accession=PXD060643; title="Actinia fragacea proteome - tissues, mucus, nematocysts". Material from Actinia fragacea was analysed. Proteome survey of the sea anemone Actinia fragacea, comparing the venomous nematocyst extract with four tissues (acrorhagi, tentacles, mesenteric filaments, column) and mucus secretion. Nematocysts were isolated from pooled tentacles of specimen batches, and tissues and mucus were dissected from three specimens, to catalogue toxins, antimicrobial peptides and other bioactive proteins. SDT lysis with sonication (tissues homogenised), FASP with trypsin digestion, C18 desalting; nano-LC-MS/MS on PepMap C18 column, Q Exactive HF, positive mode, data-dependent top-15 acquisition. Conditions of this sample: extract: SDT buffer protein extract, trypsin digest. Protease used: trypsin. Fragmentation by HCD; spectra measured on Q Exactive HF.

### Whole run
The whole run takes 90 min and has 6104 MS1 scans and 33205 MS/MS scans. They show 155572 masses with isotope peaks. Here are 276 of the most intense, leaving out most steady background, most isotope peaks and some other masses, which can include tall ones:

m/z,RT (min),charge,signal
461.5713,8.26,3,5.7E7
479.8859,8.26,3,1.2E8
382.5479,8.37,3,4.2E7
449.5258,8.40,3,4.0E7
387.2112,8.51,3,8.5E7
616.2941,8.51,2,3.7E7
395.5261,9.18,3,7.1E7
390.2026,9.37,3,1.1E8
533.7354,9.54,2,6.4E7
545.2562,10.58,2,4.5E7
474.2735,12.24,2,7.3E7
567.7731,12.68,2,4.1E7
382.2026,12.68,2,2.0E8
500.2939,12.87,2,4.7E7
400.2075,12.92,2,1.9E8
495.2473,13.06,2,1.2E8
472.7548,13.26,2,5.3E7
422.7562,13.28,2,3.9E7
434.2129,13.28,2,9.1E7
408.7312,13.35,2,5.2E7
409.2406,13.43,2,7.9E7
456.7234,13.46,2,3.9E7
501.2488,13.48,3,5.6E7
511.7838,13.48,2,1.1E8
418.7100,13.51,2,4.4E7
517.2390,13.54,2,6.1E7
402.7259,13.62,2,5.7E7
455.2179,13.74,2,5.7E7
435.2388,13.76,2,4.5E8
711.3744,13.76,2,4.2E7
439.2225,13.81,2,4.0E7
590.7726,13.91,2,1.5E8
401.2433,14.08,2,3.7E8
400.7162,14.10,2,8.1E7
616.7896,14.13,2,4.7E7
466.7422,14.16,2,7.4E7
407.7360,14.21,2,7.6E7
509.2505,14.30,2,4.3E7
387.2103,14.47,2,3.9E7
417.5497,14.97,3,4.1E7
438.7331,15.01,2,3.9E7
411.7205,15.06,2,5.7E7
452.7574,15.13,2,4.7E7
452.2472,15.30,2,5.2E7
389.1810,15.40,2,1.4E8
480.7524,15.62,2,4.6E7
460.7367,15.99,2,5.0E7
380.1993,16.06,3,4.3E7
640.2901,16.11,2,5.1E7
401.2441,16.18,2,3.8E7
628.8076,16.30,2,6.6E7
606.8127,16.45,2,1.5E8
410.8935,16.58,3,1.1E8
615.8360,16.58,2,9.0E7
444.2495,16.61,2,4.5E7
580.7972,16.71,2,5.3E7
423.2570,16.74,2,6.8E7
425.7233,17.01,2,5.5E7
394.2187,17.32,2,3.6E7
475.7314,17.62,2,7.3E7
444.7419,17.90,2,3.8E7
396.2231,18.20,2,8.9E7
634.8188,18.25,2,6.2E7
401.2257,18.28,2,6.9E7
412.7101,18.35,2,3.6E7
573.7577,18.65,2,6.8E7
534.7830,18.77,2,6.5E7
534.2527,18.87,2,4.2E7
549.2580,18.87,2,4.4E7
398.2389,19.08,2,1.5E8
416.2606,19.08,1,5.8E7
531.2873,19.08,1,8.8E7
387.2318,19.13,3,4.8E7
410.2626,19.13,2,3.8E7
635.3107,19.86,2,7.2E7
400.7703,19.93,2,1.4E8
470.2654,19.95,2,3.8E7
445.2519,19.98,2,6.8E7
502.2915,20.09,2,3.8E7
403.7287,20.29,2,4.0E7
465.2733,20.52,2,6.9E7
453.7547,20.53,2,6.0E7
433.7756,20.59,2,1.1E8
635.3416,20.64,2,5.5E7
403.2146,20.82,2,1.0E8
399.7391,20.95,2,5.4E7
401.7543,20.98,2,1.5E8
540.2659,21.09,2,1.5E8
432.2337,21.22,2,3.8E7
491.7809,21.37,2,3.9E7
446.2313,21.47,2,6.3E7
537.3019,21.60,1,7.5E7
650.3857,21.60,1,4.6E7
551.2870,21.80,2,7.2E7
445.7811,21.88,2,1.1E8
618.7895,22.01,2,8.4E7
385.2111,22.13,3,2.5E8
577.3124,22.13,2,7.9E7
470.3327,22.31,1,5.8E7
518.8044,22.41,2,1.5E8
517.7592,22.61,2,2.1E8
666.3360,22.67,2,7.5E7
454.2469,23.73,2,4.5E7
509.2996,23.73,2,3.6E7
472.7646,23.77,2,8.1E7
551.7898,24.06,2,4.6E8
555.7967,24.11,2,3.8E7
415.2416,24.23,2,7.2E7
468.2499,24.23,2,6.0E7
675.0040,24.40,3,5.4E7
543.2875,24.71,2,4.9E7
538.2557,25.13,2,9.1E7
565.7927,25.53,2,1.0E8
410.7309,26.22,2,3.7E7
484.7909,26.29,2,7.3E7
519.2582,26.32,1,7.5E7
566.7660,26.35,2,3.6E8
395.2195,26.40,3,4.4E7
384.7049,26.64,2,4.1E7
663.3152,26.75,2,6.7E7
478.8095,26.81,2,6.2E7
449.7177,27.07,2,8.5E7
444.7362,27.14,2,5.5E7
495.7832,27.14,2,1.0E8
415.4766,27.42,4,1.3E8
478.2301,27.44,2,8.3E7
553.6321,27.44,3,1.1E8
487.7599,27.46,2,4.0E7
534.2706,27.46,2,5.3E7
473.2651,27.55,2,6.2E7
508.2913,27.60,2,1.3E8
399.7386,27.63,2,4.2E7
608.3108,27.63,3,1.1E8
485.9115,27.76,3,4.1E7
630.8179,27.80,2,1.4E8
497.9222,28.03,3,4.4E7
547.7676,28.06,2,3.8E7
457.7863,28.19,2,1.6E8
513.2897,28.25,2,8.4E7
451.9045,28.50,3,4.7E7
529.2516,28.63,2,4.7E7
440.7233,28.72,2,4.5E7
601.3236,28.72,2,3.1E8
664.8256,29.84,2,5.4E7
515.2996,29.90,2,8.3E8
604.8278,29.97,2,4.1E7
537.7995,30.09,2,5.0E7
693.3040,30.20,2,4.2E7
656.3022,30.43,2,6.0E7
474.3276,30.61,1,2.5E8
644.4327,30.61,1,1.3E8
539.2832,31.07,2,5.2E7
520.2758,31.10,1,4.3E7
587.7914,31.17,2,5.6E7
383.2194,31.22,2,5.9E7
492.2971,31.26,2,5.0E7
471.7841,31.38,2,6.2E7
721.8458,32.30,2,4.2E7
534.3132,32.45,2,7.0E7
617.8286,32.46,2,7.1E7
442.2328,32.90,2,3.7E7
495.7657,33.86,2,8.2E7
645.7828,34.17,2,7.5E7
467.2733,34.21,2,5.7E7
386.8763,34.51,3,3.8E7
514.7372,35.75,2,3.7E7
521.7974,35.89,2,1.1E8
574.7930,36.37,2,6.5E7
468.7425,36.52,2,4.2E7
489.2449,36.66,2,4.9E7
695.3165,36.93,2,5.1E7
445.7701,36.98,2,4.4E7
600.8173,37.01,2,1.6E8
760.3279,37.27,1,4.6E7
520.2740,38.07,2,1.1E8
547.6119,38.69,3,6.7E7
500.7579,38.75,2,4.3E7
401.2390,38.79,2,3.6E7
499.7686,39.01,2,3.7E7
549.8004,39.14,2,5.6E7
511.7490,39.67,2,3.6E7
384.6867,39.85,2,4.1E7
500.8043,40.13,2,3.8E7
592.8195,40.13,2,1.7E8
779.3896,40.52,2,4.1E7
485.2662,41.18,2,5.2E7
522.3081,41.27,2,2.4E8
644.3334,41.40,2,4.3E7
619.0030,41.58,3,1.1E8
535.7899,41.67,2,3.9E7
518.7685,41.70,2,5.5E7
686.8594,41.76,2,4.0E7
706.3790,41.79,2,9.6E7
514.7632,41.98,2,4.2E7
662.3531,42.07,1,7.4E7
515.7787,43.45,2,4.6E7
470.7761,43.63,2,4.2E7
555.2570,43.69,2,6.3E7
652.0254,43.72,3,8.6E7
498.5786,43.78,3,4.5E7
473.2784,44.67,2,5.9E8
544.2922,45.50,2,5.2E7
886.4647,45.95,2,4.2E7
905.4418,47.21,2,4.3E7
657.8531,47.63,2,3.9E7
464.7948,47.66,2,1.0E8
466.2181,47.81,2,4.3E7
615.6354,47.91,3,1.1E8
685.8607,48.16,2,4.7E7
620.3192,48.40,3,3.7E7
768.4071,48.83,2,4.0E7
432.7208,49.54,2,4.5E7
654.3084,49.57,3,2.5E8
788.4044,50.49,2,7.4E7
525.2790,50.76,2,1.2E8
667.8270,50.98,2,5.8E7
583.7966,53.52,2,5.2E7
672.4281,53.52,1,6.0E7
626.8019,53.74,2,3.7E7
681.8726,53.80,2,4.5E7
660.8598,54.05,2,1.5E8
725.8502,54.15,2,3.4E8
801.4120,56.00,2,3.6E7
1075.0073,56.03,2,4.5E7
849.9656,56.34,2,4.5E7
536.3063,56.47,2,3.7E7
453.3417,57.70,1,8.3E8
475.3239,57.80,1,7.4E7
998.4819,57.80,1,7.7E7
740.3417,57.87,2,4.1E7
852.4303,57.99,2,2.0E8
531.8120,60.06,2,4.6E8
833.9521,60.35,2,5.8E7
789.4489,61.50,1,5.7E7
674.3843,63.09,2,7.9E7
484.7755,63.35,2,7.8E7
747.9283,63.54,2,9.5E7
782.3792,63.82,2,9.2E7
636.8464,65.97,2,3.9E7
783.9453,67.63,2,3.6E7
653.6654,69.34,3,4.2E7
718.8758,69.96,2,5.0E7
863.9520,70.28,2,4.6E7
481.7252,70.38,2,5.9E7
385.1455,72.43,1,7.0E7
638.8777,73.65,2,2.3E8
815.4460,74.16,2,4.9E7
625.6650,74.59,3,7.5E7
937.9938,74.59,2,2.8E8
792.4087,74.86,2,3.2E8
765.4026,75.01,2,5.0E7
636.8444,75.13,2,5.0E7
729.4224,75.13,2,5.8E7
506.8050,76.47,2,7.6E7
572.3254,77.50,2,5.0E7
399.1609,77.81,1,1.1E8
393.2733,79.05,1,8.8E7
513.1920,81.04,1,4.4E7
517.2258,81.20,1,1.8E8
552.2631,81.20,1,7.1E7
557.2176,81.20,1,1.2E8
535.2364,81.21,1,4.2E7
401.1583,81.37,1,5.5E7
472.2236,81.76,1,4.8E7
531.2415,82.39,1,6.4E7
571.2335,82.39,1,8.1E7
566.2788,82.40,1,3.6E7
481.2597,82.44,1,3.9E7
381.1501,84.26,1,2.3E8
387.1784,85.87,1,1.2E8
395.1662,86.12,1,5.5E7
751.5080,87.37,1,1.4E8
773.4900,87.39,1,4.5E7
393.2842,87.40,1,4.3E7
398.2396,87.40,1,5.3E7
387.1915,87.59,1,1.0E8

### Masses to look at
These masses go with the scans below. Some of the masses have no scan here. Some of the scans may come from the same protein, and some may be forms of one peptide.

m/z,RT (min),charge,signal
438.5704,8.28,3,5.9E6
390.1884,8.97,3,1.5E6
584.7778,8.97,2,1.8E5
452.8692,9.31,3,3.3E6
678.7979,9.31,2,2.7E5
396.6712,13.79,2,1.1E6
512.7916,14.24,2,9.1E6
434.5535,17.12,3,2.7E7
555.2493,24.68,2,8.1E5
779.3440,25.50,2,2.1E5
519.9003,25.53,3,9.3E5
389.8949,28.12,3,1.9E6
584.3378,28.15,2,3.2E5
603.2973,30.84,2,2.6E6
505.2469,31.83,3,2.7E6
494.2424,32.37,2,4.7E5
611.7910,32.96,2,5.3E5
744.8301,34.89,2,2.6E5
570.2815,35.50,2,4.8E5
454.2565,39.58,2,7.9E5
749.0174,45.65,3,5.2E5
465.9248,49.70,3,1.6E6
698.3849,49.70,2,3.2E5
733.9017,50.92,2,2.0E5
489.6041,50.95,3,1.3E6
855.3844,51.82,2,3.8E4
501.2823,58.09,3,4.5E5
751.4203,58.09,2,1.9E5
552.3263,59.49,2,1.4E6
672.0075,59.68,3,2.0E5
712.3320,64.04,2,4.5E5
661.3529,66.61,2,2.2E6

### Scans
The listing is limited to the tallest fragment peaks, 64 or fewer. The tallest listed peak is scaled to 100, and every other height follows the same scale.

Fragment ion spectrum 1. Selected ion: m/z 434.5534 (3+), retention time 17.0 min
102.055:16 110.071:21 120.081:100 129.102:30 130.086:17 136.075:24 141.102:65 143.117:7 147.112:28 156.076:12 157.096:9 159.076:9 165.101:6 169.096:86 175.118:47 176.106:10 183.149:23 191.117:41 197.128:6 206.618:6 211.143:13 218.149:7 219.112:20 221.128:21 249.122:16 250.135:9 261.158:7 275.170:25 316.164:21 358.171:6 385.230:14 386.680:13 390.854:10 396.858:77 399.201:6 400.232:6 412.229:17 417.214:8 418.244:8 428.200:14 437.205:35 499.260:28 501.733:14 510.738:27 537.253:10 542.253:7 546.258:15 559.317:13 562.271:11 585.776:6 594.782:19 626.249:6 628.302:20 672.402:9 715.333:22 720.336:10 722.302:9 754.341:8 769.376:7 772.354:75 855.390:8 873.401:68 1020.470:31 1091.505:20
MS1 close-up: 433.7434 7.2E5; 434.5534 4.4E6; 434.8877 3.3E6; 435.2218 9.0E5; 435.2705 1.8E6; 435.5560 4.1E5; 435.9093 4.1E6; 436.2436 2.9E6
Interpretation: IPAEN[Deamidated]VMGDINK
Confidence in the match: 25%
Other possibilities: LPATENERTDR [25%]; none of these [50%]
Another sequence also explains some of the peaks.
Source protein: Isovaleryl-CoA dehydrogenase, mitochondrial (LOC116296749, A0A6P8HZ27, Actinia tenebrosa), if the peptide is right
Peak assignments (top candidate): 102.06 is immonium E, 129.10 is y1-H2O, 130.09 is y1-NH3, 147.11 is y1, 183.15 is a2, 211.14 is b2, 261.16 is y2, 396.86 is y11+++, 501.73 is y9-H2O++, 510.74 is y9++, 537.25 is y10-H2O++, 546.26 is y10++, 585.78 is y11-H2O++, 594.78 is y11++, 1020.47 is y9, 1091.51 is y10

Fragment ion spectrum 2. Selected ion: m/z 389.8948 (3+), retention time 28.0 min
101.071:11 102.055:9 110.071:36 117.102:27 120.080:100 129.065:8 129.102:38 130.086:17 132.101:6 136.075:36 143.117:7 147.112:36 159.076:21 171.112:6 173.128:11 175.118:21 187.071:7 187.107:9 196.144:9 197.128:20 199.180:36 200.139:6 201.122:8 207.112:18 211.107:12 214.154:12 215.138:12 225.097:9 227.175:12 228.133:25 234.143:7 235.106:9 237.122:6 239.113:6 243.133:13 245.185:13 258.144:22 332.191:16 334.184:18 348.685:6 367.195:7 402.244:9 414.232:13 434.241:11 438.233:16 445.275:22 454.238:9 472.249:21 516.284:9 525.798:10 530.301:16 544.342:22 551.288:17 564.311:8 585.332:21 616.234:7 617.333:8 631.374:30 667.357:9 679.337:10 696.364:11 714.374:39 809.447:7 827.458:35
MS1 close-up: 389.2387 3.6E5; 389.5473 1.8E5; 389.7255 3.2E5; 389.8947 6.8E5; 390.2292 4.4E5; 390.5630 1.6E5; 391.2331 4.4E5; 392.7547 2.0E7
Interpretation: VQILEIHTSK
Confidence in the match: 99%
Source protein: Vesicle-fusing ATPase (LOC116306047, A0A6P8IX45, Actinia tenebrosa)
Peak assignments: 101.07 is immonium Q, 102.06 is immonium E, 110.07 is immonium H, 129.10 is y1-H2O, 130.09 is y1-NH3, 147.11 is y1, 200.14 is a2, 211.11 is b2-NH3, 228.13 is b2, 234.14 is y2, 348.69 is y6-H2O++, 414.23 is y7++, 454.24 is y4-H2O, 472.25 is y4, 525.80 is y9-H2O++, 585.33 is y5, 696.36 is y6-H2O, 714.37 is y6, 809.45 is y7-H2O, 827.46 is y7

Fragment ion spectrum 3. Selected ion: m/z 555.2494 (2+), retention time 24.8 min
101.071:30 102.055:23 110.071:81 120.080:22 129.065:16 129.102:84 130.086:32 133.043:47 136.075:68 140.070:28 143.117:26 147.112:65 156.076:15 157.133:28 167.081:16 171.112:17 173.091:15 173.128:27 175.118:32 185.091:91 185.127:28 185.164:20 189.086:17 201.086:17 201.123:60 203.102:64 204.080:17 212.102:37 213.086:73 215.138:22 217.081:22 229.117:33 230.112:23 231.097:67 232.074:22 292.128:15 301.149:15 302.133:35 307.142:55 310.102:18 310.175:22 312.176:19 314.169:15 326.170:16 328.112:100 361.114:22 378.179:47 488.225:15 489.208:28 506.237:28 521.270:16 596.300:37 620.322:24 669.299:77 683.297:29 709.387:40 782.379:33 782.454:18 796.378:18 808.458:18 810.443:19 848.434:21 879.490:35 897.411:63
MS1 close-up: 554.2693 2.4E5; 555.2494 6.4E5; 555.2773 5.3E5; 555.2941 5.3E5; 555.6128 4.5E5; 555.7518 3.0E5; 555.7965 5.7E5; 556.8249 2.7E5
Interpretation: DPDLYQAC[Carbamidomethyl]K
Confidence in the match: 99%
Source protein: Golgi apparatus protein 1-like isoform X1 (LOC116292546, A0A6P8HIS0, Actinia tenebrosa)
Peak assignments: 101.07 is immonium Q, 129.10 is y1-H2O, 130.09 is y1-NH3, 133.04 is immonium C(cam), 136.08 is immonium Y, 147.11 is y1, 185.09 is a2, 213.09 is b2, 307.14 is y2, 310.10 is b3-H2O, 326.17 is int(PDL), 328.11 is b3, 378.18 is y3, 488.23 is y4-H2O, 489.21 is y4-NH3, 506.24 is y4, 669.30 is y5, 782.38 is y6, 897.41 is y7

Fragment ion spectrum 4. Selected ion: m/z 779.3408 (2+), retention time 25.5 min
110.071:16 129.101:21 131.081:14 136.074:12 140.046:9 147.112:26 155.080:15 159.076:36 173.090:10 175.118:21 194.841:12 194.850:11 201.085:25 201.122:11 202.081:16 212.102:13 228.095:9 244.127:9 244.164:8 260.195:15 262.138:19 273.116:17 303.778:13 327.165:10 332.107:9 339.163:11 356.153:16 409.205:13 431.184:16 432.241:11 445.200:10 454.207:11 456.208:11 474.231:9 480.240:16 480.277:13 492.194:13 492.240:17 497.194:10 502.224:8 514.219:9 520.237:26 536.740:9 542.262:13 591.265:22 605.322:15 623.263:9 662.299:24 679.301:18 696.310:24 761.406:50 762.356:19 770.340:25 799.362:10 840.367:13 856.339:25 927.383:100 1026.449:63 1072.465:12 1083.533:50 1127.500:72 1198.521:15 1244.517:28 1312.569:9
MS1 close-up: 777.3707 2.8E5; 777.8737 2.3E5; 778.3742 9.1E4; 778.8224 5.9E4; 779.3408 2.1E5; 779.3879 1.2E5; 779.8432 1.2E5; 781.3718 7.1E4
Interpretation: SASNATVAC[Carbamidomethyl]SEAFDK
Confidence in the match: 99%
Source protein: Carnitine O-palmitoyltransferase 2, mitochondrial-like (LOC116303285, A0A6P8IP86, Actinia tenebrosa)
Peak assignments: 129.10 is y1-H2O, 131.08 is a2, 147.11 is y1, 155.08 is int(AT-H2O), 159.08 is b2, 173.09 is int(AT), 201.09 is int(EA), 201.12 is int(TV), 202.08 is int(SN), 228.10 is b3-H2O, 244.13 is y2-H2O, 262.14 is y2, 273.12 is int(ASN), 409.21 is y3, 431.18 is b5, 480.24 is y4, 514.22 is b6-H2O, 591.27 is y11-NH3++, 679.30 is y6-NH3, 696.31 is y6, 770.34 is precursor-H2O++, 856.34 is y7, 927.38 is y8, 1026.45 is y9, 1127.50 is y10, 1198.52 is y11, 1312.57 is y12

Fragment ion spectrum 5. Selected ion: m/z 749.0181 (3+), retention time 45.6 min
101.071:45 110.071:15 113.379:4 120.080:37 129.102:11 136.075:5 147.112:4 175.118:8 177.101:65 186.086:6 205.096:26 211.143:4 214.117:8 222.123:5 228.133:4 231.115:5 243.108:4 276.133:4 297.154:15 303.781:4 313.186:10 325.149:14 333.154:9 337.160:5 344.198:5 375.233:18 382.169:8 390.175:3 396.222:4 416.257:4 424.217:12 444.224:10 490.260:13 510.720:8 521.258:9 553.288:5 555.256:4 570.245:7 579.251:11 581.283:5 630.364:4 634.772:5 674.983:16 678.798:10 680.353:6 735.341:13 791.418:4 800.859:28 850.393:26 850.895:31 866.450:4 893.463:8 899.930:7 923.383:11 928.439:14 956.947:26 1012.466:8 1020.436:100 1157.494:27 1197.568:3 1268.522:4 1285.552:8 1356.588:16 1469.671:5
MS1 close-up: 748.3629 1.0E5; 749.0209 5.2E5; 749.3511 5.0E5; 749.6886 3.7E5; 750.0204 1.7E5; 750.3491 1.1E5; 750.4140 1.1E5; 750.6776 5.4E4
Interpretation: GFQGGVVMLAQHPSC[Carbamidomethyl]ADDISR
Confidence in the match: 99%
Source protein: Golgi apparatus protein 1-like isoform X1 (LOC116292546, A0A6P8HIS0, Actinia tenebrosa)
Peak assignments: 101.07 is immonium Q, 110.07 is immonium H, 120.08 is immonium F, 175.12 is y1, 177.10 is a2, 186.09 is int(QG), 205.10 is b2, 214.12 is int(GGV), 231.12 is int(VM), 243.11 is int(QGG), 276.13 is int(FQ), 313.19 is int(LAQ), 333.15 is b3, 337.16 is int(AQH), 344.20 is int(VML), 375.23 is y3, 390.18 is b4, 444.22 is int(MLAQ), 490.26 is y4, 510.72 is y9++, 570.25 is y10-H2O++, 579.25 is y10++, 634.77 is y11-NH3++, 678.80 is y12++, 735.34 is y13++, 800.86 is y14++, 850.39 is y15++, 850.90 is y15++ isotope, 899.93 is y16++, 923.38 is y8, 928.44 is y17++, 956.95 is y18++, 1012.47 is y19-NH3++, 1020.44 is y9, 1157.49 is y10, 1268.52 is y11-NH3, 1285.55 is y11, 1356.59 is y12, 1469.67 is y13

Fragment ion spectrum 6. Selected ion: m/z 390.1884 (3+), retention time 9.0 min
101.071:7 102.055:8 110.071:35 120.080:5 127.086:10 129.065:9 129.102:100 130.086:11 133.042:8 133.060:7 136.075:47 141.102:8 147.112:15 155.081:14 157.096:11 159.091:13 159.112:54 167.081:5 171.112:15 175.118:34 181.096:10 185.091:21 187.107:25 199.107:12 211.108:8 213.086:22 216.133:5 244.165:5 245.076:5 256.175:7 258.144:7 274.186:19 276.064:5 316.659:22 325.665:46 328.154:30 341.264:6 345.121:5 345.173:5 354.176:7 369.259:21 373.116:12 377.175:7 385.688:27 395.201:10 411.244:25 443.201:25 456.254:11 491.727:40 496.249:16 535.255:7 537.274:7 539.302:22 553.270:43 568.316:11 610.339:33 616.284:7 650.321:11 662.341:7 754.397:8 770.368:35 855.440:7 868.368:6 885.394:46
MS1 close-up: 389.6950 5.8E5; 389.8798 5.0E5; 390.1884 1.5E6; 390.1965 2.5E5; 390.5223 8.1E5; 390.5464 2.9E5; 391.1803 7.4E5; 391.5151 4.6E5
Interpretation: VSPDC[Carbamidomethyl]AQHVR
Confidence in the match: 99%
Source protein: Golgi apparatus protein 1-like isoform X1 (LOC116292546, A0A6P8HIS0, Actinia tenebrosa)
Peak assignments: 101.07 is immonium Q, 110.07 is immonium H, 133.04 is immonium C(cam), 159.11 is a2, 175.12 is y1, 187.11 is b2, 256.18 is y2-H2O, 274.19 is y2, 328.15 is y8+++, 373.12 is int(PDC[Carbamidomethyl]), 377.18 is y6-NH3++, 385.69 is y6++, 411.24 is y3, 443.20 is y7++, 491.73 is y8++, 539.30 is y4, 610.34 is y5, 770.37 is y6, 868.37 is y7-NH3, 885.39 is y7

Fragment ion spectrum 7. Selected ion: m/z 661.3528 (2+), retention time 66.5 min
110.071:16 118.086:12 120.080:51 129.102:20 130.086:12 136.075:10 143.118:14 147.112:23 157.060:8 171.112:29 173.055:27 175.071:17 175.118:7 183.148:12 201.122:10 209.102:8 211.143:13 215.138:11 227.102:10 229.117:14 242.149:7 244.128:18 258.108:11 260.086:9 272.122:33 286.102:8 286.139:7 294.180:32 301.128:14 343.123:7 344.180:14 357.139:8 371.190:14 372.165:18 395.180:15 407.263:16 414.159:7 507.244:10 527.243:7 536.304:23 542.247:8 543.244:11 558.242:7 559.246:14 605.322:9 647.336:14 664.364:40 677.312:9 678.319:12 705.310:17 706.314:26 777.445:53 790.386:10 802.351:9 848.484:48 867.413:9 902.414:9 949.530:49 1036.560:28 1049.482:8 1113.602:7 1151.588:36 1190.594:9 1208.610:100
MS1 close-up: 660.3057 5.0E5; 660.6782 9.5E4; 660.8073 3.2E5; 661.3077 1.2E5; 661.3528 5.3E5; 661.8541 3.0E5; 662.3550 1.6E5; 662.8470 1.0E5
Interpretation: IDGSTALTTRTSV
Confidence in the match: 99%
Source protein: Titin-like isoform X1 (LOC116296175, A0A6P8HUC3, Actinia tenebrosa)
Peak assignments: 118.09 is y1, 201.12 is a2, 229.12 is b2, 260.09 is int(DGS), 286.14 is b3, 527.24 is b6-H2O, 647.34 is y6-NH3, 664.36 is y6, 777.45 is y7, 848.48 is y8, 949.53 is y9, 1036.56 is y10, 1190.59 is y12-H2O, 1208.61 is y12

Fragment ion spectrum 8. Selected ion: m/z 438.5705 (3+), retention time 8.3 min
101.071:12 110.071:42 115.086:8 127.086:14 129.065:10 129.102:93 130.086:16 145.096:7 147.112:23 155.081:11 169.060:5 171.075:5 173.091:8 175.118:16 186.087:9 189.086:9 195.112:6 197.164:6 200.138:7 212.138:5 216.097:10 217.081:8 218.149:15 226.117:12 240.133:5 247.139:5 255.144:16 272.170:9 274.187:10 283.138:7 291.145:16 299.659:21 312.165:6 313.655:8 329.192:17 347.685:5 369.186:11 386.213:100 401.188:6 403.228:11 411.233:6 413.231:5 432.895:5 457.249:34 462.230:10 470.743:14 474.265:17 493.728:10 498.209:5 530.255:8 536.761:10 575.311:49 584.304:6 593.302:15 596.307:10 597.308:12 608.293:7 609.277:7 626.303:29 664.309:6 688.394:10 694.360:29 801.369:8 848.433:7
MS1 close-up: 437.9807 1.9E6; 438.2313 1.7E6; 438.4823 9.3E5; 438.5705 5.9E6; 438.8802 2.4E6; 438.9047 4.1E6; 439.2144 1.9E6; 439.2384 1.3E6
Interpretation: KLC[Propionamide]SHVTAGQAK
Confidence in the match: 70%
Other possibilities: none of these [30%]
Source protein: Golgi apparatus protein 1-like isoform X1 (LOC116292546, A0A6P8HIS0, Actinia tenebrosa), if the peptide is right
Peak assignments: 101.07 is immonium Q, 110.07 is immonium H, 129.10 is y1-H2O, 130.09 is y1-NH3, 147.11 is y1, 200.14 is y2-H2O, 218.15 is y2, 403.23 is y4, 432.90 is precursor-NH3+++, 474.27 is y5, 498.21 is int(C[Propionamide]SHV), 536.76 is y10++, 575.31 is y6, 593.30 is y11++

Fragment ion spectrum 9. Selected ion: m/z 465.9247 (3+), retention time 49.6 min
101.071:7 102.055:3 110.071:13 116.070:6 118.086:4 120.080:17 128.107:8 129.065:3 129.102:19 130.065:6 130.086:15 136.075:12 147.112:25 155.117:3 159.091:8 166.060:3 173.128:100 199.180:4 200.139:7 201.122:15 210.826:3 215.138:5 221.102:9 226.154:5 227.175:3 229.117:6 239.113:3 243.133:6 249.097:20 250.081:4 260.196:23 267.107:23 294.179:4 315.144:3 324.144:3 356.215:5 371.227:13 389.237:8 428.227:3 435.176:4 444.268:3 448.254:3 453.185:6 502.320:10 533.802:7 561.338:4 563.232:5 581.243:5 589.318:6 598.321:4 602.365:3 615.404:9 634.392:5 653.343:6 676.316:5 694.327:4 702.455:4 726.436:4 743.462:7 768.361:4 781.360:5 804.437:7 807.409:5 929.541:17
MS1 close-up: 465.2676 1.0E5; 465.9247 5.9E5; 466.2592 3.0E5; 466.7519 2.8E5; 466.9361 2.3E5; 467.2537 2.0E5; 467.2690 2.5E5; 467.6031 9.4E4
Interpretation: SIEHWQLIELK
Confidence in the match: 99%
Source protein: Golgi apparatus protein 1-like isoform X1 (LOC116292546, A0A6P8HIS0, Actinia tenebrosa)
Peak assignments: 101.07 is immonium Q, 102.06 is immonium E, 110.07 is immonium H, 129.10 is y1-H2O, 130.09 is y1-NH3, 147.11 is y1, 159.09 is immonium W, 173.13 is a2, 199.18 is int(LI-CO), 201.12 is b2, 215.14 is int(IE-CO), 227.18 is int(LI), 239.11 is int(EH-CO), 243.13 is int(IE), 249.10 is int(EH-H2O), 260.20 is y2, 267.11 is int(EH), 315.14 is int(WQ), 324.14 is int(HW), 356.22 is int(LIE), 371.23 is y3-H2O, 389.24 is y3, 428.23 is int(WQL), 435.18 is int(EHW-H2O), 453.19 is int(EHW), 502.32 is y4, 533.80 is y8++, 581.24 is int(EHWQ), 589.32 is y9-H2O++, 598.32 is y9++, 615.40 is y5, 726.44 is y6-NH3, 743.46 is y6, 781.36 is b6, 929.54 is y7

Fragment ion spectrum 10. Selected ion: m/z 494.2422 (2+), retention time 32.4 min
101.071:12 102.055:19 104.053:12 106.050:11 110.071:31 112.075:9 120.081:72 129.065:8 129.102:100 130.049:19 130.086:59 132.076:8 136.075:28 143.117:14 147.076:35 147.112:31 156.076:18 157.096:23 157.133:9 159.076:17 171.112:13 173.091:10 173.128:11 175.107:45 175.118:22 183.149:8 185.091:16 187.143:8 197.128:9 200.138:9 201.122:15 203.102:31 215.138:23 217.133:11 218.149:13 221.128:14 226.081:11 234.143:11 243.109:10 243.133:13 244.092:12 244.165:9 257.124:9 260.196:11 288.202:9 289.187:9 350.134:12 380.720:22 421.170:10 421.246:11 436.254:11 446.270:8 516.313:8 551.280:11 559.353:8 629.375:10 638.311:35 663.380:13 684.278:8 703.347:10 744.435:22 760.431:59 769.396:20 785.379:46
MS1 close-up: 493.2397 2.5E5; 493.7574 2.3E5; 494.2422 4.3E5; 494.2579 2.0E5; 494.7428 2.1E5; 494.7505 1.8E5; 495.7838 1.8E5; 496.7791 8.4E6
Interpretation: TTFSDFAAK
Confidence in the match: 99%
Source protein: Transcription elongation regulator 1-like (LOC116308607, A0A6P8J5J5, Actinia tenebrosa)
Peak assignments: 120.08 is immonium F, 129.10 is y1-H2O, 130.09 is y1-NH3, 147.11 is y1, 175.11 is a2, 185.09 is b2-H2O, 200.14 is y2-H2O, 201.12 is y2-NH3, 203.10 is b2, 218.15 is y2, 289.19 is y3, 350.13 is int(FSD), 421.17 is int(SDFA), 436.25 is y4, 551.28 is y5, 638.31 is y6, 785.38 is y7

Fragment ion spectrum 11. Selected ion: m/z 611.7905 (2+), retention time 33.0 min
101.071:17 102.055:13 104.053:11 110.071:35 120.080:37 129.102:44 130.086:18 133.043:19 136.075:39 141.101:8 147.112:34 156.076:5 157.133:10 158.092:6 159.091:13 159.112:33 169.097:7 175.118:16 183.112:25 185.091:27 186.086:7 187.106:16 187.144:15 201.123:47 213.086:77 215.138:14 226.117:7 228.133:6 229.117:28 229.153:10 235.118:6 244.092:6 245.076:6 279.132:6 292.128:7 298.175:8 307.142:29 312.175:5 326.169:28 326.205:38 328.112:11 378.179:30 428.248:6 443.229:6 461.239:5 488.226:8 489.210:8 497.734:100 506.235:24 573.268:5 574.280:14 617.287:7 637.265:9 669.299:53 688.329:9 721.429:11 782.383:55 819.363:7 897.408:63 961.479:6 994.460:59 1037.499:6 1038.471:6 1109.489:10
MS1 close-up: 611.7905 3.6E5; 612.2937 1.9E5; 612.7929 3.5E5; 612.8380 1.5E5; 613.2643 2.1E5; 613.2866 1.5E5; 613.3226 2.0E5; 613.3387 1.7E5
Against scan 3, the neutral mass is about 113.08 Da heavier. The peaks in common include scan 3's y1, y2, y3, y4, y5, y6 and y7. Moved by the same mass: scan 3's b2 to 326.17 (b3 here).
Interpretation: LDPDLYQAC[Carbamidomethyl]K
Confidence in the match: 99%
Source protein: Golgi apparatus protein 1-like isoform X1 (LOC116292546, A0A6P8HIS0, Actinia tenebrosa)
Peak assignments: 101.07 is immonium Q, 129.10 is y1-H2O, 130.09 is y1-NH3, 133.04 is immonium C(cam), 136.08 is immonium Y, 147.11 is y1, 185.09 is int(DP-CO), 201.12 is a2, 213.09 is int(DP), 229.12 is b2, 292.13 is int(YQ), 298.18 is a3, 307.14 is y2, 326.17 is b3, 328.11 is int(DPD), 378.18 is y3, 488.23 is y4-H2O, 489.21 is y4-NH3, 497.73 is y8++, 506.24 is y4, 617.29 is int(PDLYQ), 669.30 is y5, 688.33 is int(PDLYQA), 782.38 is y6, 897.41 is y7, 994.46 is y8, 1109.49 is y9

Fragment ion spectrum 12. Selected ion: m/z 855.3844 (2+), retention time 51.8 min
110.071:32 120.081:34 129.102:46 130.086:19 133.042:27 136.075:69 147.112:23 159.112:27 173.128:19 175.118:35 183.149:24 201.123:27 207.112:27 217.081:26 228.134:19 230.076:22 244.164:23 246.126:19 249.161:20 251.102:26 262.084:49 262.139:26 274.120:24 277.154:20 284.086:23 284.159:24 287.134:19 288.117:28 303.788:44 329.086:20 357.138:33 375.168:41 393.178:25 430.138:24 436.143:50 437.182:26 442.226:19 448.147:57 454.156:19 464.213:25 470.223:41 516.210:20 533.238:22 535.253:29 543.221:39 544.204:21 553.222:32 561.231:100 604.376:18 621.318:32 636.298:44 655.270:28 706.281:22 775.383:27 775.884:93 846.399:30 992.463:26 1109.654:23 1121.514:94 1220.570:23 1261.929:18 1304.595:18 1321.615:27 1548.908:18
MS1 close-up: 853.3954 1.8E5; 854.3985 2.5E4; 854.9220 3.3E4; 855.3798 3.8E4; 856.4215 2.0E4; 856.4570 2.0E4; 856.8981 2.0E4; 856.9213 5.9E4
Interpretation: EN[Deamidated]GSTVEEQVTAAMDK
Confidence in the match: 75%
Other possibilities: ENGSTVEEQVTAAMDK picked at isotope +1 [15%]
A deamidated peptide is hard to tell from a heavier isotope of the unmodified one.
Source protein: Transaldolase (LOC116300238, A0A6P8IA19, Actinia tenebrosa)
Peak assignments (top candidate): 129.10 is y1-H2O, 130.09 is y1-NH3, 147.11 is y1, 217.08 is a2, 262.14 is y2, 274.12 is int(AAM), 284.09 is b3-H2O, 375.17 is y3-H2O, 393.18 is y3, 464.21 is y4, 535.25 is y5, 636.30 is y6, 846.40 is y8-NH3, 992.46 is y9, 1121.51 is y10, 1220.57 is y11, 1304.60 is y12-NH3, 1321.62 is y12

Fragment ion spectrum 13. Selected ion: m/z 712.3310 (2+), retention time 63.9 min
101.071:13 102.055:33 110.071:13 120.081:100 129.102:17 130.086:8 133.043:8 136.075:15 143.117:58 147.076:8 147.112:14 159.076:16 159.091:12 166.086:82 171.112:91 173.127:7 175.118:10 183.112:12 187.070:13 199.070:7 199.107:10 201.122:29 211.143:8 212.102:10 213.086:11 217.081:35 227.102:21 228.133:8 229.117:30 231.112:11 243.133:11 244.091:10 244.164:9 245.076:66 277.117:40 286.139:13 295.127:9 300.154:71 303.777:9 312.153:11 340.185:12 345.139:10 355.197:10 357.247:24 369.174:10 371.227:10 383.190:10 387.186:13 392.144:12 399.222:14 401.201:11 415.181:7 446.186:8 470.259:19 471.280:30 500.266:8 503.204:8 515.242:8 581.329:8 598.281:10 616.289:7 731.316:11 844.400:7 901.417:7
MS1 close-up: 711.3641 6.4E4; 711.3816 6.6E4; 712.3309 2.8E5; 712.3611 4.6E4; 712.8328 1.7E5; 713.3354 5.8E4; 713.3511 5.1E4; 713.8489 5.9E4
Interpretation: unidentified

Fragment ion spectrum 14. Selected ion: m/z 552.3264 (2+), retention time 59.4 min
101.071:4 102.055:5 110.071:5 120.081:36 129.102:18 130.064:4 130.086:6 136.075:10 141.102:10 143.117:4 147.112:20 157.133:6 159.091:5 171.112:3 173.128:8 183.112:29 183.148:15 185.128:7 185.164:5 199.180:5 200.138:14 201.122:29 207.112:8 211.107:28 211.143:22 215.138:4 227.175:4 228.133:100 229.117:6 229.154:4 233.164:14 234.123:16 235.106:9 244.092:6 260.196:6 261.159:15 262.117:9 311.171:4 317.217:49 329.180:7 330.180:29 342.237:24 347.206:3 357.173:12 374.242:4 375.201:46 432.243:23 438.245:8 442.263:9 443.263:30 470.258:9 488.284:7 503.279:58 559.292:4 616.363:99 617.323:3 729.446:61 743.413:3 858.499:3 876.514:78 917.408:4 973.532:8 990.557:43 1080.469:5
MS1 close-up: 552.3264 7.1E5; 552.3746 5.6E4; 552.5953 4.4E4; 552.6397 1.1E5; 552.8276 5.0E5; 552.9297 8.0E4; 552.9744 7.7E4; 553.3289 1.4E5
Interpretation: INFLIADGLK
Confidence in the match: 99%
Source protein: Endoplasmic reticulum resident protein 44-like (LOC116306711, A0A6P8IZQ9, Actinia tenebrosa)
Peak assignments: 120.08 is immonium F, 129.10 is y1-H2O, 130.09 is y1-NH3, 143.12 is int(GL-CO), 147.11 is y1, 157.13 is int(IA-CO), 171.11 is int(GL), 185.13 is int(IA), 199.18 is int(LI-CO), 200.14 is a2, 211.11 is b2-NH3, 227.18 is int(LI), 228.13 is b2, 233.16 is int(FL-CO), 234.12 is int(NF-CO), 244.09 is int(ADG), 260.20 is y2, 261.16 is int(FL), 262.12 is int(NF), 317.22 is y3, 347.21 is a3, 357.17 is int(IADG), 374.24 is int(FLI), 375.20 is b3, 432.24 is y4, 488.28 is b4, 503.28 is y5, 616.36 is y6, 729.45 is y7, 858.50 is y8-H2O, 876.51 is y8, 973.53 is y9-NH3, 990.56 is y9

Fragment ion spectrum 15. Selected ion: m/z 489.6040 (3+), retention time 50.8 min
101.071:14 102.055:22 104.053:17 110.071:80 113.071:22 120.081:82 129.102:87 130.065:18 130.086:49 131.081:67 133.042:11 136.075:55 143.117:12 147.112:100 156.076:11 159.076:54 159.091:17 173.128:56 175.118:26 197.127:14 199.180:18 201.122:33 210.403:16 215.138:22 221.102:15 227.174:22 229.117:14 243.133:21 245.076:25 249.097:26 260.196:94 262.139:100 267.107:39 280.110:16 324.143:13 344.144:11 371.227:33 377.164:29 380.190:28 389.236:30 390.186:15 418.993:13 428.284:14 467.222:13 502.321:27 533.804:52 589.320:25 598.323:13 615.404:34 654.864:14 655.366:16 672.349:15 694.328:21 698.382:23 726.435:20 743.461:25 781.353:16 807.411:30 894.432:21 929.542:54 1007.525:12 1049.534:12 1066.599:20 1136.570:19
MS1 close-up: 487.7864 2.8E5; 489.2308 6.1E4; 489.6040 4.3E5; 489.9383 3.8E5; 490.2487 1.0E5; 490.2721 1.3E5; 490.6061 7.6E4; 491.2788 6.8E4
Relative to scan 9, this peptide measures about 71.04 Da heavier. Recurring here: scan 9's y2, y3, y4, y5, y6, y7, y8++ and y9++.
Interpretation: ASIEHWQLIELK
Confidence in the match: 99%
Source protein: Golgi apparatus protein 1-like isoform X1 (LOC116292546, A0A6P8HIS0, Actinia tenebrosa)
Peak assignments: 101.07 is immonium Q, 102.06 is immonium E, 110.07 is immonium H, 129.10 is y1-H2O, 130.09 is y1-NH3, 131.08 is a2, 147.11 is y1, 159.08 is b2, 159.09 is immonium W, 173.13 is int(SI-CO), 199.18 is int(LI-CO), 201.12 is int(SI), 215.14 is int(IE-CO), 227.17 is int(LI), 243.13 is int(IE), 249.10 is int(EH-H2O), 260.20 is y2, 267.11 is int(EH), 324.14 is int(HW), 371.23 is y3-H2O, 380.19 is int(IEH), 389.24 is y3, 467.22 is int(SIEH), 502.32 is y4, 533.80 is y8++, 589.32 is y9-H2O++, 598.32 is y9++, 615.40 is y5, 654.86 is y10++, 655.37 is y10++ isotope, 698.38 is y11++, 726.44 is y6-NH3, 743.46 is y6, 929.54 is y7, 1066.60 is y8

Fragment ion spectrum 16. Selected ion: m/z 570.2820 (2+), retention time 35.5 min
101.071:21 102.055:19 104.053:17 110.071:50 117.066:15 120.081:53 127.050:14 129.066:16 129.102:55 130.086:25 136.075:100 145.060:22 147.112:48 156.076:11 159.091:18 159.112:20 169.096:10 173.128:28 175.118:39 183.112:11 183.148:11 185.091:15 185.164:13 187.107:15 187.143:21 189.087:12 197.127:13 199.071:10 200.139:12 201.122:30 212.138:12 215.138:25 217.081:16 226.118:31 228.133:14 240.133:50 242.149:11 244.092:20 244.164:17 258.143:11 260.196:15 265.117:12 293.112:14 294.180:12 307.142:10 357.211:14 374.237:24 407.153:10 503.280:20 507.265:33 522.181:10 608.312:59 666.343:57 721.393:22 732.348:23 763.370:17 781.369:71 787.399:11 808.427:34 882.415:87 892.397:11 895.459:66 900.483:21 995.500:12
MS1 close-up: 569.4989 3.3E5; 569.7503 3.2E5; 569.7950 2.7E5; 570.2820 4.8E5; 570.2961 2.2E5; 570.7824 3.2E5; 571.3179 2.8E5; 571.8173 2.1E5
Interpretation: GSLTDYENLK
Confidence in the match: 99%
Source protein: Endoplasmic reticulum resident protein 44-like (LOC116306711, A0A6P8IZQ9, Actinia tenebrosa)
Peak assignments: 102.06 is immonium E, 117.07 is a2, 127.05 is b2-H2O, 129.10 is y1-H2O, 130.09 is y1-NH3, 136.08 is immonium Y, 145.06 is b2, 147.11 is y1, 240.13 is b3-H2O, 258.14 is b3, 260.20 is y2, 357.21 is y3-NH3, 374.24 is y3, 407.15 is int(YEN), 503.28 is y4, 522.18 is int(DYEN), 666.34 is y5, 781.37 is y6, 882.42 is y7, 995.50 is y8

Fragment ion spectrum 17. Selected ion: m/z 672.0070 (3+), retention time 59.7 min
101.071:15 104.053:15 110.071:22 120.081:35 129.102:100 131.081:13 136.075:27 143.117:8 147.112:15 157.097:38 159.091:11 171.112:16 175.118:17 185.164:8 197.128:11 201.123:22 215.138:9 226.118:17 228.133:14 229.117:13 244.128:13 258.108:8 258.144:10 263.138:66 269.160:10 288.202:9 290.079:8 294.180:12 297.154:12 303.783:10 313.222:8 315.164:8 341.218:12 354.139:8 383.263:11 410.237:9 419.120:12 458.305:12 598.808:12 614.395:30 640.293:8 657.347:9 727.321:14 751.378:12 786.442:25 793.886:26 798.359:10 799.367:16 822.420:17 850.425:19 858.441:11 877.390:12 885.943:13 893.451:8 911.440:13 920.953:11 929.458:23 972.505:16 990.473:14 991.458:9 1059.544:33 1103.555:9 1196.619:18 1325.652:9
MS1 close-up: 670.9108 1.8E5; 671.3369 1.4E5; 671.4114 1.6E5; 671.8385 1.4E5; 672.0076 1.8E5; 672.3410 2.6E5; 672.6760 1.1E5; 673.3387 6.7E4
Interpretation: GVSAINFEHSWGDGVAVLR
Confidence in the match: 99%
Source protein: Carnitine O-palmitoyltransferase 2, mitochondrial-like (LOC116303285, A0A6P8IP86, Actinia tenebrosa)
Peak assignments: 110.07 is immonium H, 120.08 is immonium F, 129.10 is a2, 143.12 is int(VA-CO), 157.10 is b2, 159.09 is immonium W, 171.11 is int(VA), 175.12 is y1, 226.12 is b3-H2O, 228.13 is int(IN), 244.13 is b3, 258.14 is int(VSA), 288.20 is y2, 297.15 is b4-H2O, 315.16 is b4, 354.14 is int(EHS), 383.26 is int(VAVL), 410.24 is b5-H2O, 458.31 is y4, 598.81 is y11++, 614.40 is y6, 786.44 is y8, 793.89 is y14++, 850.43 is y15++, 885.94 is y16++, 911.44 is b18-H2O++, 920.95 is y17-NH3++, 929.46 is y17++, 1059.54 is y10, 1196.62 is y11, 1325.65 is y12

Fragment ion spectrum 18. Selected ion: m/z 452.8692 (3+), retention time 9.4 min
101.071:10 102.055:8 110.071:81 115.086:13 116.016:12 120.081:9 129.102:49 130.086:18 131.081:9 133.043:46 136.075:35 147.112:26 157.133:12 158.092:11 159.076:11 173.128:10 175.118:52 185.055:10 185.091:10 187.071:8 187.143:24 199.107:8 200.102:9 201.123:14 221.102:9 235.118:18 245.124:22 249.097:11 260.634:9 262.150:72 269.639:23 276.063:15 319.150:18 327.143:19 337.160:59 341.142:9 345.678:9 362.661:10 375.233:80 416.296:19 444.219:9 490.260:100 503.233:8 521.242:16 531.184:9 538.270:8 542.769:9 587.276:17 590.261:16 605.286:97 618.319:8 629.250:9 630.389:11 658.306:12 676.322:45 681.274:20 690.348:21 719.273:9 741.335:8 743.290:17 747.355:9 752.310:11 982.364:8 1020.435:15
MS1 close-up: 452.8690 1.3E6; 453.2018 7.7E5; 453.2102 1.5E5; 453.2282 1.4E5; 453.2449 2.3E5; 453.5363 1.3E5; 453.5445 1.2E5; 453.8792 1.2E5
Compared with scan 5, the neutral mass is about 888.45 Da lighter. The peaks in common include scan 5's y1, y3, y4 and y9.
Interpretation: AQHPSC[Carbamidomethyl]ADDISR
Confidence in the match: 99%
Source protein: Golgi apparatus protein 1-like isoform X1 (LOC116292546, A0A6P8HIS0, Actinia tenebrosa)
Peak assignments: 101.07 is immonium Q, 110.07 is immonium H, 133.04 is immonium C(cam), 158.09 is y1-NH3, 159.08 is int(AD-CO), 173.13 is int(IS-CO), 175.12 is y1, 185.09 is int(PS), 187.07 is int(AD), 200.10 is b2, 201.12 is int(IS), 235.12 is int(HP), 245.12 is y2-NH3, 262.15 is y2, 319.15 is b3-H2O, 337.16 is b3, 341.14 is b6++, 375.23 is y3, 490.26 is y4, 503.23 is b5-H2O, 521.24 is b5, 531.18 is int(PSC[Carbamidomethyl]AD), 587.28 is y5-H2O, 605.29 is y5, 658.31 is y6-H2O, 676.32 is y6, 681.27 is b6, 752.31 is b7, 982.36 is b9, 1020.44 is y9

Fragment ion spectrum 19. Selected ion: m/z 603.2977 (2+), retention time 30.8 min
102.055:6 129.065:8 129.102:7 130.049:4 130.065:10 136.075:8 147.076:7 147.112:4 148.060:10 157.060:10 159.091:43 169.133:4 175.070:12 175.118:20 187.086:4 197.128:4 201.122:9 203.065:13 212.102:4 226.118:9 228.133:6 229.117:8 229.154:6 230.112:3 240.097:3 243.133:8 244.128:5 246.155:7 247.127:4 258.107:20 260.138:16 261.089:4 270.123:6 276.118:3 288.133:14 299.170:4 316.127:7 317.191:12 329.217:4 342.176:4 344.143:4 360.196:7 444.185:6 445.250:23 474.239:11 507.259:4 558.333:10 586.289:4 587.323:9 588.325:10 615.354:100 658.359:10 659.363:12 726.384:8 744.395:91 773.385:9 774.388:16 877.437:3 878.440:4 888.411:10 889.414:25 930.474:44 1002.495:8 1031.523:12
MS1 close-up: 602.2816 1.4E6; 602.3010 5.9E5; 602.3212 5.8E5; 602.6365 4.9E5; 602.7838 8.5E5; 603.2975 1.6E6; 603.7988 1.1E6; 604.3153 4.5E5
Interpretation: SSTWEGIQAAR
Confidence in the match: 99%
Source protein: Transaldolase (LOC116300238, A0A6P8IA19, Actinia tenebrosa)
Peak assignments: 102.06 is immonium E, 147.08 is a2, 157.06 is b2-H2O, 159.09 is immonium W, 175.07 is b2, 175.12 is y1, 246.16 is y2, 258.11 is b3-H2O, 260.14 is int(TW-CO), 270.12 is int(TW-H2O), 276.12 is b3, 288.13 is int(TW), 299.17 is int(GIQ), 316.13 is int(WE), 317.19 is y3, 444.19 is b4-H2O, 445.25 is y4, 507.26 is y9-H2O++, 558.33 is y5, 615.35 is y6, 726.38 is y7-H2O, 744.40 is y7, 930.47 is y8, 1031.52 is y9

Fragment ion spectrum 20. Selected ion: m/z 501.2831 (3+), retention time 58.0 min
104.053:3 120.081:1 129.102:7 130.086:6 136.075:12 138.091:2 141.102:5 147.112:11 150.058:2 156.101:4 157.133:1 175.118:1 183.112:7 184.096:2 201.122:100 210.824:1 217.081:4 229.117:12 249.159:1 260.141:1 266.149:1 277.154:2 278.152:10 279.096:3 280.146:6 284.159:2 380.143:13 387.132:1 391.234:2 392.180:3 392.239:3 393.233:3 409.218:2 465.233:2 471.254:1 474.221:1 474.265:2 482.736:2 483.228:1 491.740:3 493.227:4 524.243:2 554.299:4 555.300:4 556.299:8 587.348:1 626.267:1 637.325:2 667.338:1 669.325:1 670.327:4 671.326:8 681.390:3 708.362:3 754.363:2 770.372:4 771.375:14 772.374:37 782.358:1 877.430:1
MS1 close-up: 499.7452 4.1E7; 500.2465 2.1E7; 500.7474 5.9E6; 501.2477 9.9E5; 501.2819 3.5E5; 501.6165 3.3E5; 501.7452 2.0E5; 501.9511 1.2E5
Interpretation: KNDLPLIAIDSFR
Confidence in the match: 85%
Other possibilities: none of these [15%]
Source protein: Endoplasmic reticulum resident protein 44-like (LOC116306711, A0A6P8IZQ9, Actinia tenebrosa)
Peak assignments: 120.08 is immonium F, 175.12 is y1, 409.22 is y3, 471.25 is b4, 524.24 is y4, 637.33 is y5, 681.39 is b6, 708.36 is y6

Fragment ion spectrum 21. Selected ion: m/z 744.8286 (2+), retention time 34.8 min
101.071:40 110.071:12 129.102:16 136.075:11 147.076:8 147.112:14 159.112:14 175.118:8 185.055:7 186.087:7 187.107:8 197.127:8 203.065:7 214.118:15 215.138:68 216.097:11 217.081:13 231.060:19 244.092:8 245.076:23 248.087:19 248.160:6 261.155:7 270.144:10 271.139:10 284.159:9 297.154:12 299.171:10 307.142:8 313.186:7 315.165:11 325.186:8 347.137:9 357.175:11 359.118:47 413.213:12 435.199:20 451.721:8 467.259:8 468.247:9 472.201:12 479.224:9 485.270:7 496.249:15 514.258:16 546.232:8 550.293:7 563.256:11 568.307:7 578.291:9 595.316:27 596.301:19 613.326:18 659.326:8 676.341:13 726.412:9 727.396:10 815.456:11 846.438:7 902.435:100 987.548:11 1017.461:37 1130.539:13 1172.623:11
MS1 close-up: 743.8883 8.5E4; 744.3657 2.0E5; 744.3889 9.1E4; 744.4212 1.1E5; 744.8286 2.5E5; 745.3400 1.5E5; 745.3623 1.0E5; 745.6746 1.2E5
Interpretation: DDQLDPELQGAC[Carbamidomethyl]K
Confidence in the match: 90%
Source protein: Golgi apparatus protein 1-like isoform X1 (LOC116292546, A0A6P8HIS0, Actinia tenebrosa)
Peak assignments: 101.07 is immonium Q, 129.10 is y1-H2O, 147.11 is y1, 203.07 is a2, 231.06 is b2, 299.17 is int(LQG), 307.14 is y2, 357.18 is int(DQL), 359.12 is b3, 435.20 is y4, 451.72 is y8++, 472.20 is b4, 546.23 is y5-NH3, 563.26 is y5, 596.30 is int(PELQGA), 676.34 is y6, 902.44 is y8, 1017.46 is y9, 1130.54 is y10

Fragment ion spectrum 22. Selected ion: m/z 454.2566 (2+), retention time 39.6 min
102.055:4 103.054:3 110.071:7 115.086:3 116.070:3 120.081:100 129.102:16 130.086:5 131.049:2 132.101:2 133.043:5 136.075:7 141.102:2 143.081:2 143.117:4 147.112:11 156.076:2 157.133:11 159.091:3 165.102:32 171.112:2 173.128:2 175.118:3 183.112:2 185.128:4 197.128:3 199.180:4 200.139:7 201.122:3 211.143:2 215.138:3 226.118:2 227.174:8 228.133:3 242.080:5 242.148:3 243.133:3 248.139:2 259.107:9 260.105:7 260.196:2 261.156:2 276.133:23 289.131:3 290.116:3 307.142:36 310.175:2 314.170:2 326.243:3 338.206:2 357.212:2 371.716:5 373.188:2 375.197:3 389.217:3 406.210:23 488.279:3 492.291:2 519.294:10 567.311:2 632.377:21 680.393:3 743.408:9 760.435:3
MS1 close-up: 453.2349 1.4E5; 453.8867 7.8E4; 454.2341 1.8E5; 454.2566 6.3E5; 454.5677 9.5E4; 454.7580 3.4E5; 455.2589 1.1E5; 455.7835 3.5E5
Interpretation: FQLIVC[Carbamidomethyl]K
Confidence in the match: 99%
Source protein: Carnitine O-palmitoyltransferase 2, mitochondrial-like (LOC116303285, A0A6P8IP86, Actinia tenebrosa)
Peak assignments: 120.08 is immonium F, 129.10 is y1-H2O, 130.09 is y1-NH3, 133.04 is immonium C(cam), 147.11 is y1, 199.18 is int(LI-CO), 227.17 is int(LI), 242.15 is int(QL), 248.14 is a2, 259.11 is b2-NH3, 260.11 is int(VC[Carbamidomethyl]), 276.13 is b2, 289.13 is y2-H2O, 290.12 is y2-NH3, 307.14 is y2, 326.24 is int(LIV), 373.19 is int(IVC[Carbamidomethyl]), 389.22 is b3, 406.21 is y3, 519.29 is y4, 632.38 is y5, 743.41 is y6-NH3, 760.44 is y6

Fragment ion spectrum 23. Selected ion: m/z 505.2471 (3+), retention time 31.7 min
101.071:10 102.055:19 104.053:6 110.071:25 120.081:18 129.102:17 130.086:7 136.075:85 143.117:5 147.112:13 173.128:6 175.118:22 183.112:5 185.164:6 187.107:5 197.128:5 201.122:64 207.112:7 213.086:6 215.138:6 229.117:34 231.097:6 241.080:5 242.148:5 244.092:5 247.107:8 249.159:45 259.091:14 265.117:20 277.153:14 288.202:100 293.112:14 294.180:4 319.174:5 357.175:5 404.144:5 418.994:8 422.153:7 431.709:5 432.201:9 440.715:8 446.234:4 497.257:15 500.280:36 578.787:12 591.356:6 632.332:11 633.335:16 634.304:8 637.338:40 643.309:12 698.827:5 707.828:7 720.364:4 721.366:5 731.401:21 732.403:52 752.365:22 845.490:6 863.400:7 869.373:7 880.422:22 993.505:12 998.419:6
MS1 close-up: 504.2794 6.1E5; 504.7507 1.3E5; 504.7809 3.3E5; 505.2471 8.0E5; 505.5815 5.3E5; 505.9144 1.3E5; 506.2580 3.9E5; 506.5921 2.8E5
Interpretation: unassigned

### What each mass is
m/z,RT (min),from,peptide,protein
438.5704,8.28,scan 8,KLC[Propionamide]SHVTAGQAK (uncertain),"Golgi apparatus protein 1-like isoform X1 (A0A6P8HIS0), if the peptide is right"
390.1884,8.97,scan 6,VSPDC[Carbamidomethyl]AQHVR,Golgi apparatus protein 1-like isoform X1 (A0A6P8HIS0)
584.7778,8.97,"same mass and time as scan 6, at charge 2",VSPDC[Carbamidomethyl]AQHVR,Golgi apparatus protein 1-like isoform X1 (A0A6P8HIS0)
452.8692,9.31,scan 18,AQHPSC[Carbamidomethyl]ADDISR,Golgi apparatus protein 1-like isoform X1 (A0A6P8HIS0)
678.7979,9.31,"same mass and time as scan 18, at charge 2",AQHPSC[Carbamidomethyl]ADDISR,Golgi apparatus protein 1-like isoform X1 (A0A6P8HIS0)
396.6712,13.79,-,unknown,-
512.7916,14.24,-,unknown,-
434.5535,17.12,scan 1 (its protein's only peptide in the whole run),IPAEN[Deamidated]VMGDINK (only a guess),"Isovaleryl-CoA dehydrogenase, mitochondrial (A0A6P8HZ27), if the peptide is right (rests on one peptide)"
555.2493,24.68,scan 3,DPDLYQAC[Carbamidomethyl]K,Golgi apparatus protein 1-like isoform X1 (A0A6P8HIS0)
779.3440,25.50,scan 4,SASNATVAC[Carbamidomethyl]SEAFDK,"Carnitine O-palmitoyltransferase 2, mitochondrial-like (A0A6P8IP86)"
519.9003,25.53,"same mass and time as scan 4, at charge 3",SASNATVAC[Carbamidomethyl]SEAFDK,"Carnitine O-palmitoyltransferase 2, mitochondrial-like (A0A6P8IP86)"
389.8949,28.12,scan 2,VQILEIHTSK,Vesicle-fusing ATPase (A0A6P8IX45)
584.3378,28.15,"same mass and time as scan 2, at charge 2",VQILEIHTSK,Vesicle-fusing ATPase (A0A6P8IX45)
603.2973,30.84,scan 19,SSTWEGIQAAR,Transaldolase (A0A6P8IA19)
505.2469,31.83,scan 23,unknown,-
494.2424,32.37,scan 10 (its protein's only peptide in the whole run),TTFSDFAAK,Transcription elongation regulator 1-like (A0A6P8J5J5) (rests on one peptide)
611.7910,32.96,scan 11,LDPDLYQAC[Carbamidomethyl]K,Golgi apparatus protein 1-like isoform X1 (A0A6P8HIS0)
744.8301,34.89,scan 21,DDQLDPELQGAC[Carbamidomethyl]K,Golgi apparatus protein 1-like isoform X1 (A0A6P8HIS0)
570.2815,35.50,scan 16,GSLTDYENLK,Endoplasmic reticulum resident protein 44-like (A0A6P8IZQ9)
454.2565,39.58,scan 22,FQLIVC[Carbamidomethyl]K,"Carnitine O-palmitoyltransferase 2, mitochondrial-like (A0A6P8IP86)"
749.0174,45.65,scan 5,GFQGGVVMLAQHPSC[Carbamidomethyl]ADDISR,Golgi apparatus protein 1-like isoform X1 (A0A6P8HIS0)
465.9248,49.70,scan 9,SIEHWQLIELK,Golgi apparatus protein 1-like isoform X1 (A0A6P8HIS0)
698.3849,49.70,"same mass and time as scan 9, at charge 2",SIEHWQLIELK,Golgi apparatus protein 1-like isoform X1 (A0A6P8HIS0)
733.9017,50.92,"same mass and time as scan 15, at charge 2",ASIEHWQLIELK,Golgi apparatus protein 1-like isoform X1 (A0A6P8HIS0)
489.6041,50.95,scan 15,ASIEHWQLIELK,Golgi apparatus protein 1-like isoform X1 (A0A6P8HIS0)
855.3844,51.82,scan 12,EN[Deamidated]GSTVEEQVTAAMDK (uncertain),Transaldolase (A0A6P8IA19)
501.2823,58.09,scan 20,KNDLPLIAIDSFR,Endoplasmic reticulum resident protein 44-like (A0A6P8IZQ9)
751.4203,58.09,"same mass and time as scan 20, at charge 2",KNDLPLIAIDSFR,Endoplasmic reticulum resident protein 44-like (A0A6P8IZQ9)
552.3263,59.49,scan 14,INFLIADGLK,Endoplasmic reticulum resident protein 44-like (A0A6P8IZQ9)
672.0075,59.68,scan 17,GVSAINFEHSWGDGVAVLR,"Carnitine O-palmitoyltransferase 2, mitochondrial-like (A0A6P8IP86)"
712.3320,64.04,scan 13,unknown,-
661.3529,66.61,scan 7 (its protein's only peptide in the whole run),IDGSTALTTRTSV,Titin-like isoform X1 (A0A6P8HUC3) (rests on one peptide)

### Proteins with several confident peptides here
- Scans 3, 5, 6, 9, 11, 15, 18 and 21: 8 peptides of Golgi apparatus protein 1-like isoform X1 (LOC116292546, A0A6P8HIS0, Actinia tenebrosa). These scans cover residues 88-108, 539-548, 586-595, 711-722 and 905-917 of its 1141 residues. Scan 8 may belong here too.
- Scans 4, 17 and 22: 3 peptides of Carnitine O-palmitoyltransferase 2, mitochondrial-like (LOC116303285, A0A6P8IP86, Actinia tenebrosa). These scans cover residues 373-379, 381-399 and 520-534 of its 673 residues.
- Scans 12 and 19: 2 peptides of Transaldolase (LOC116300238, A0A6P8IA19, Actinia tenebrosa). These scans cover residues 61-76 and 134-144 of its 322 residues.
- Scans 14, 16 and 20: 3 peptides of Endoplasmic reticulum resident protein 44-like (LOC116306711, A0A6P8IZQ9, Actinia tenebrosa). These scans cover residues 219-228, 288-297 and 309-321 of its 430 residues.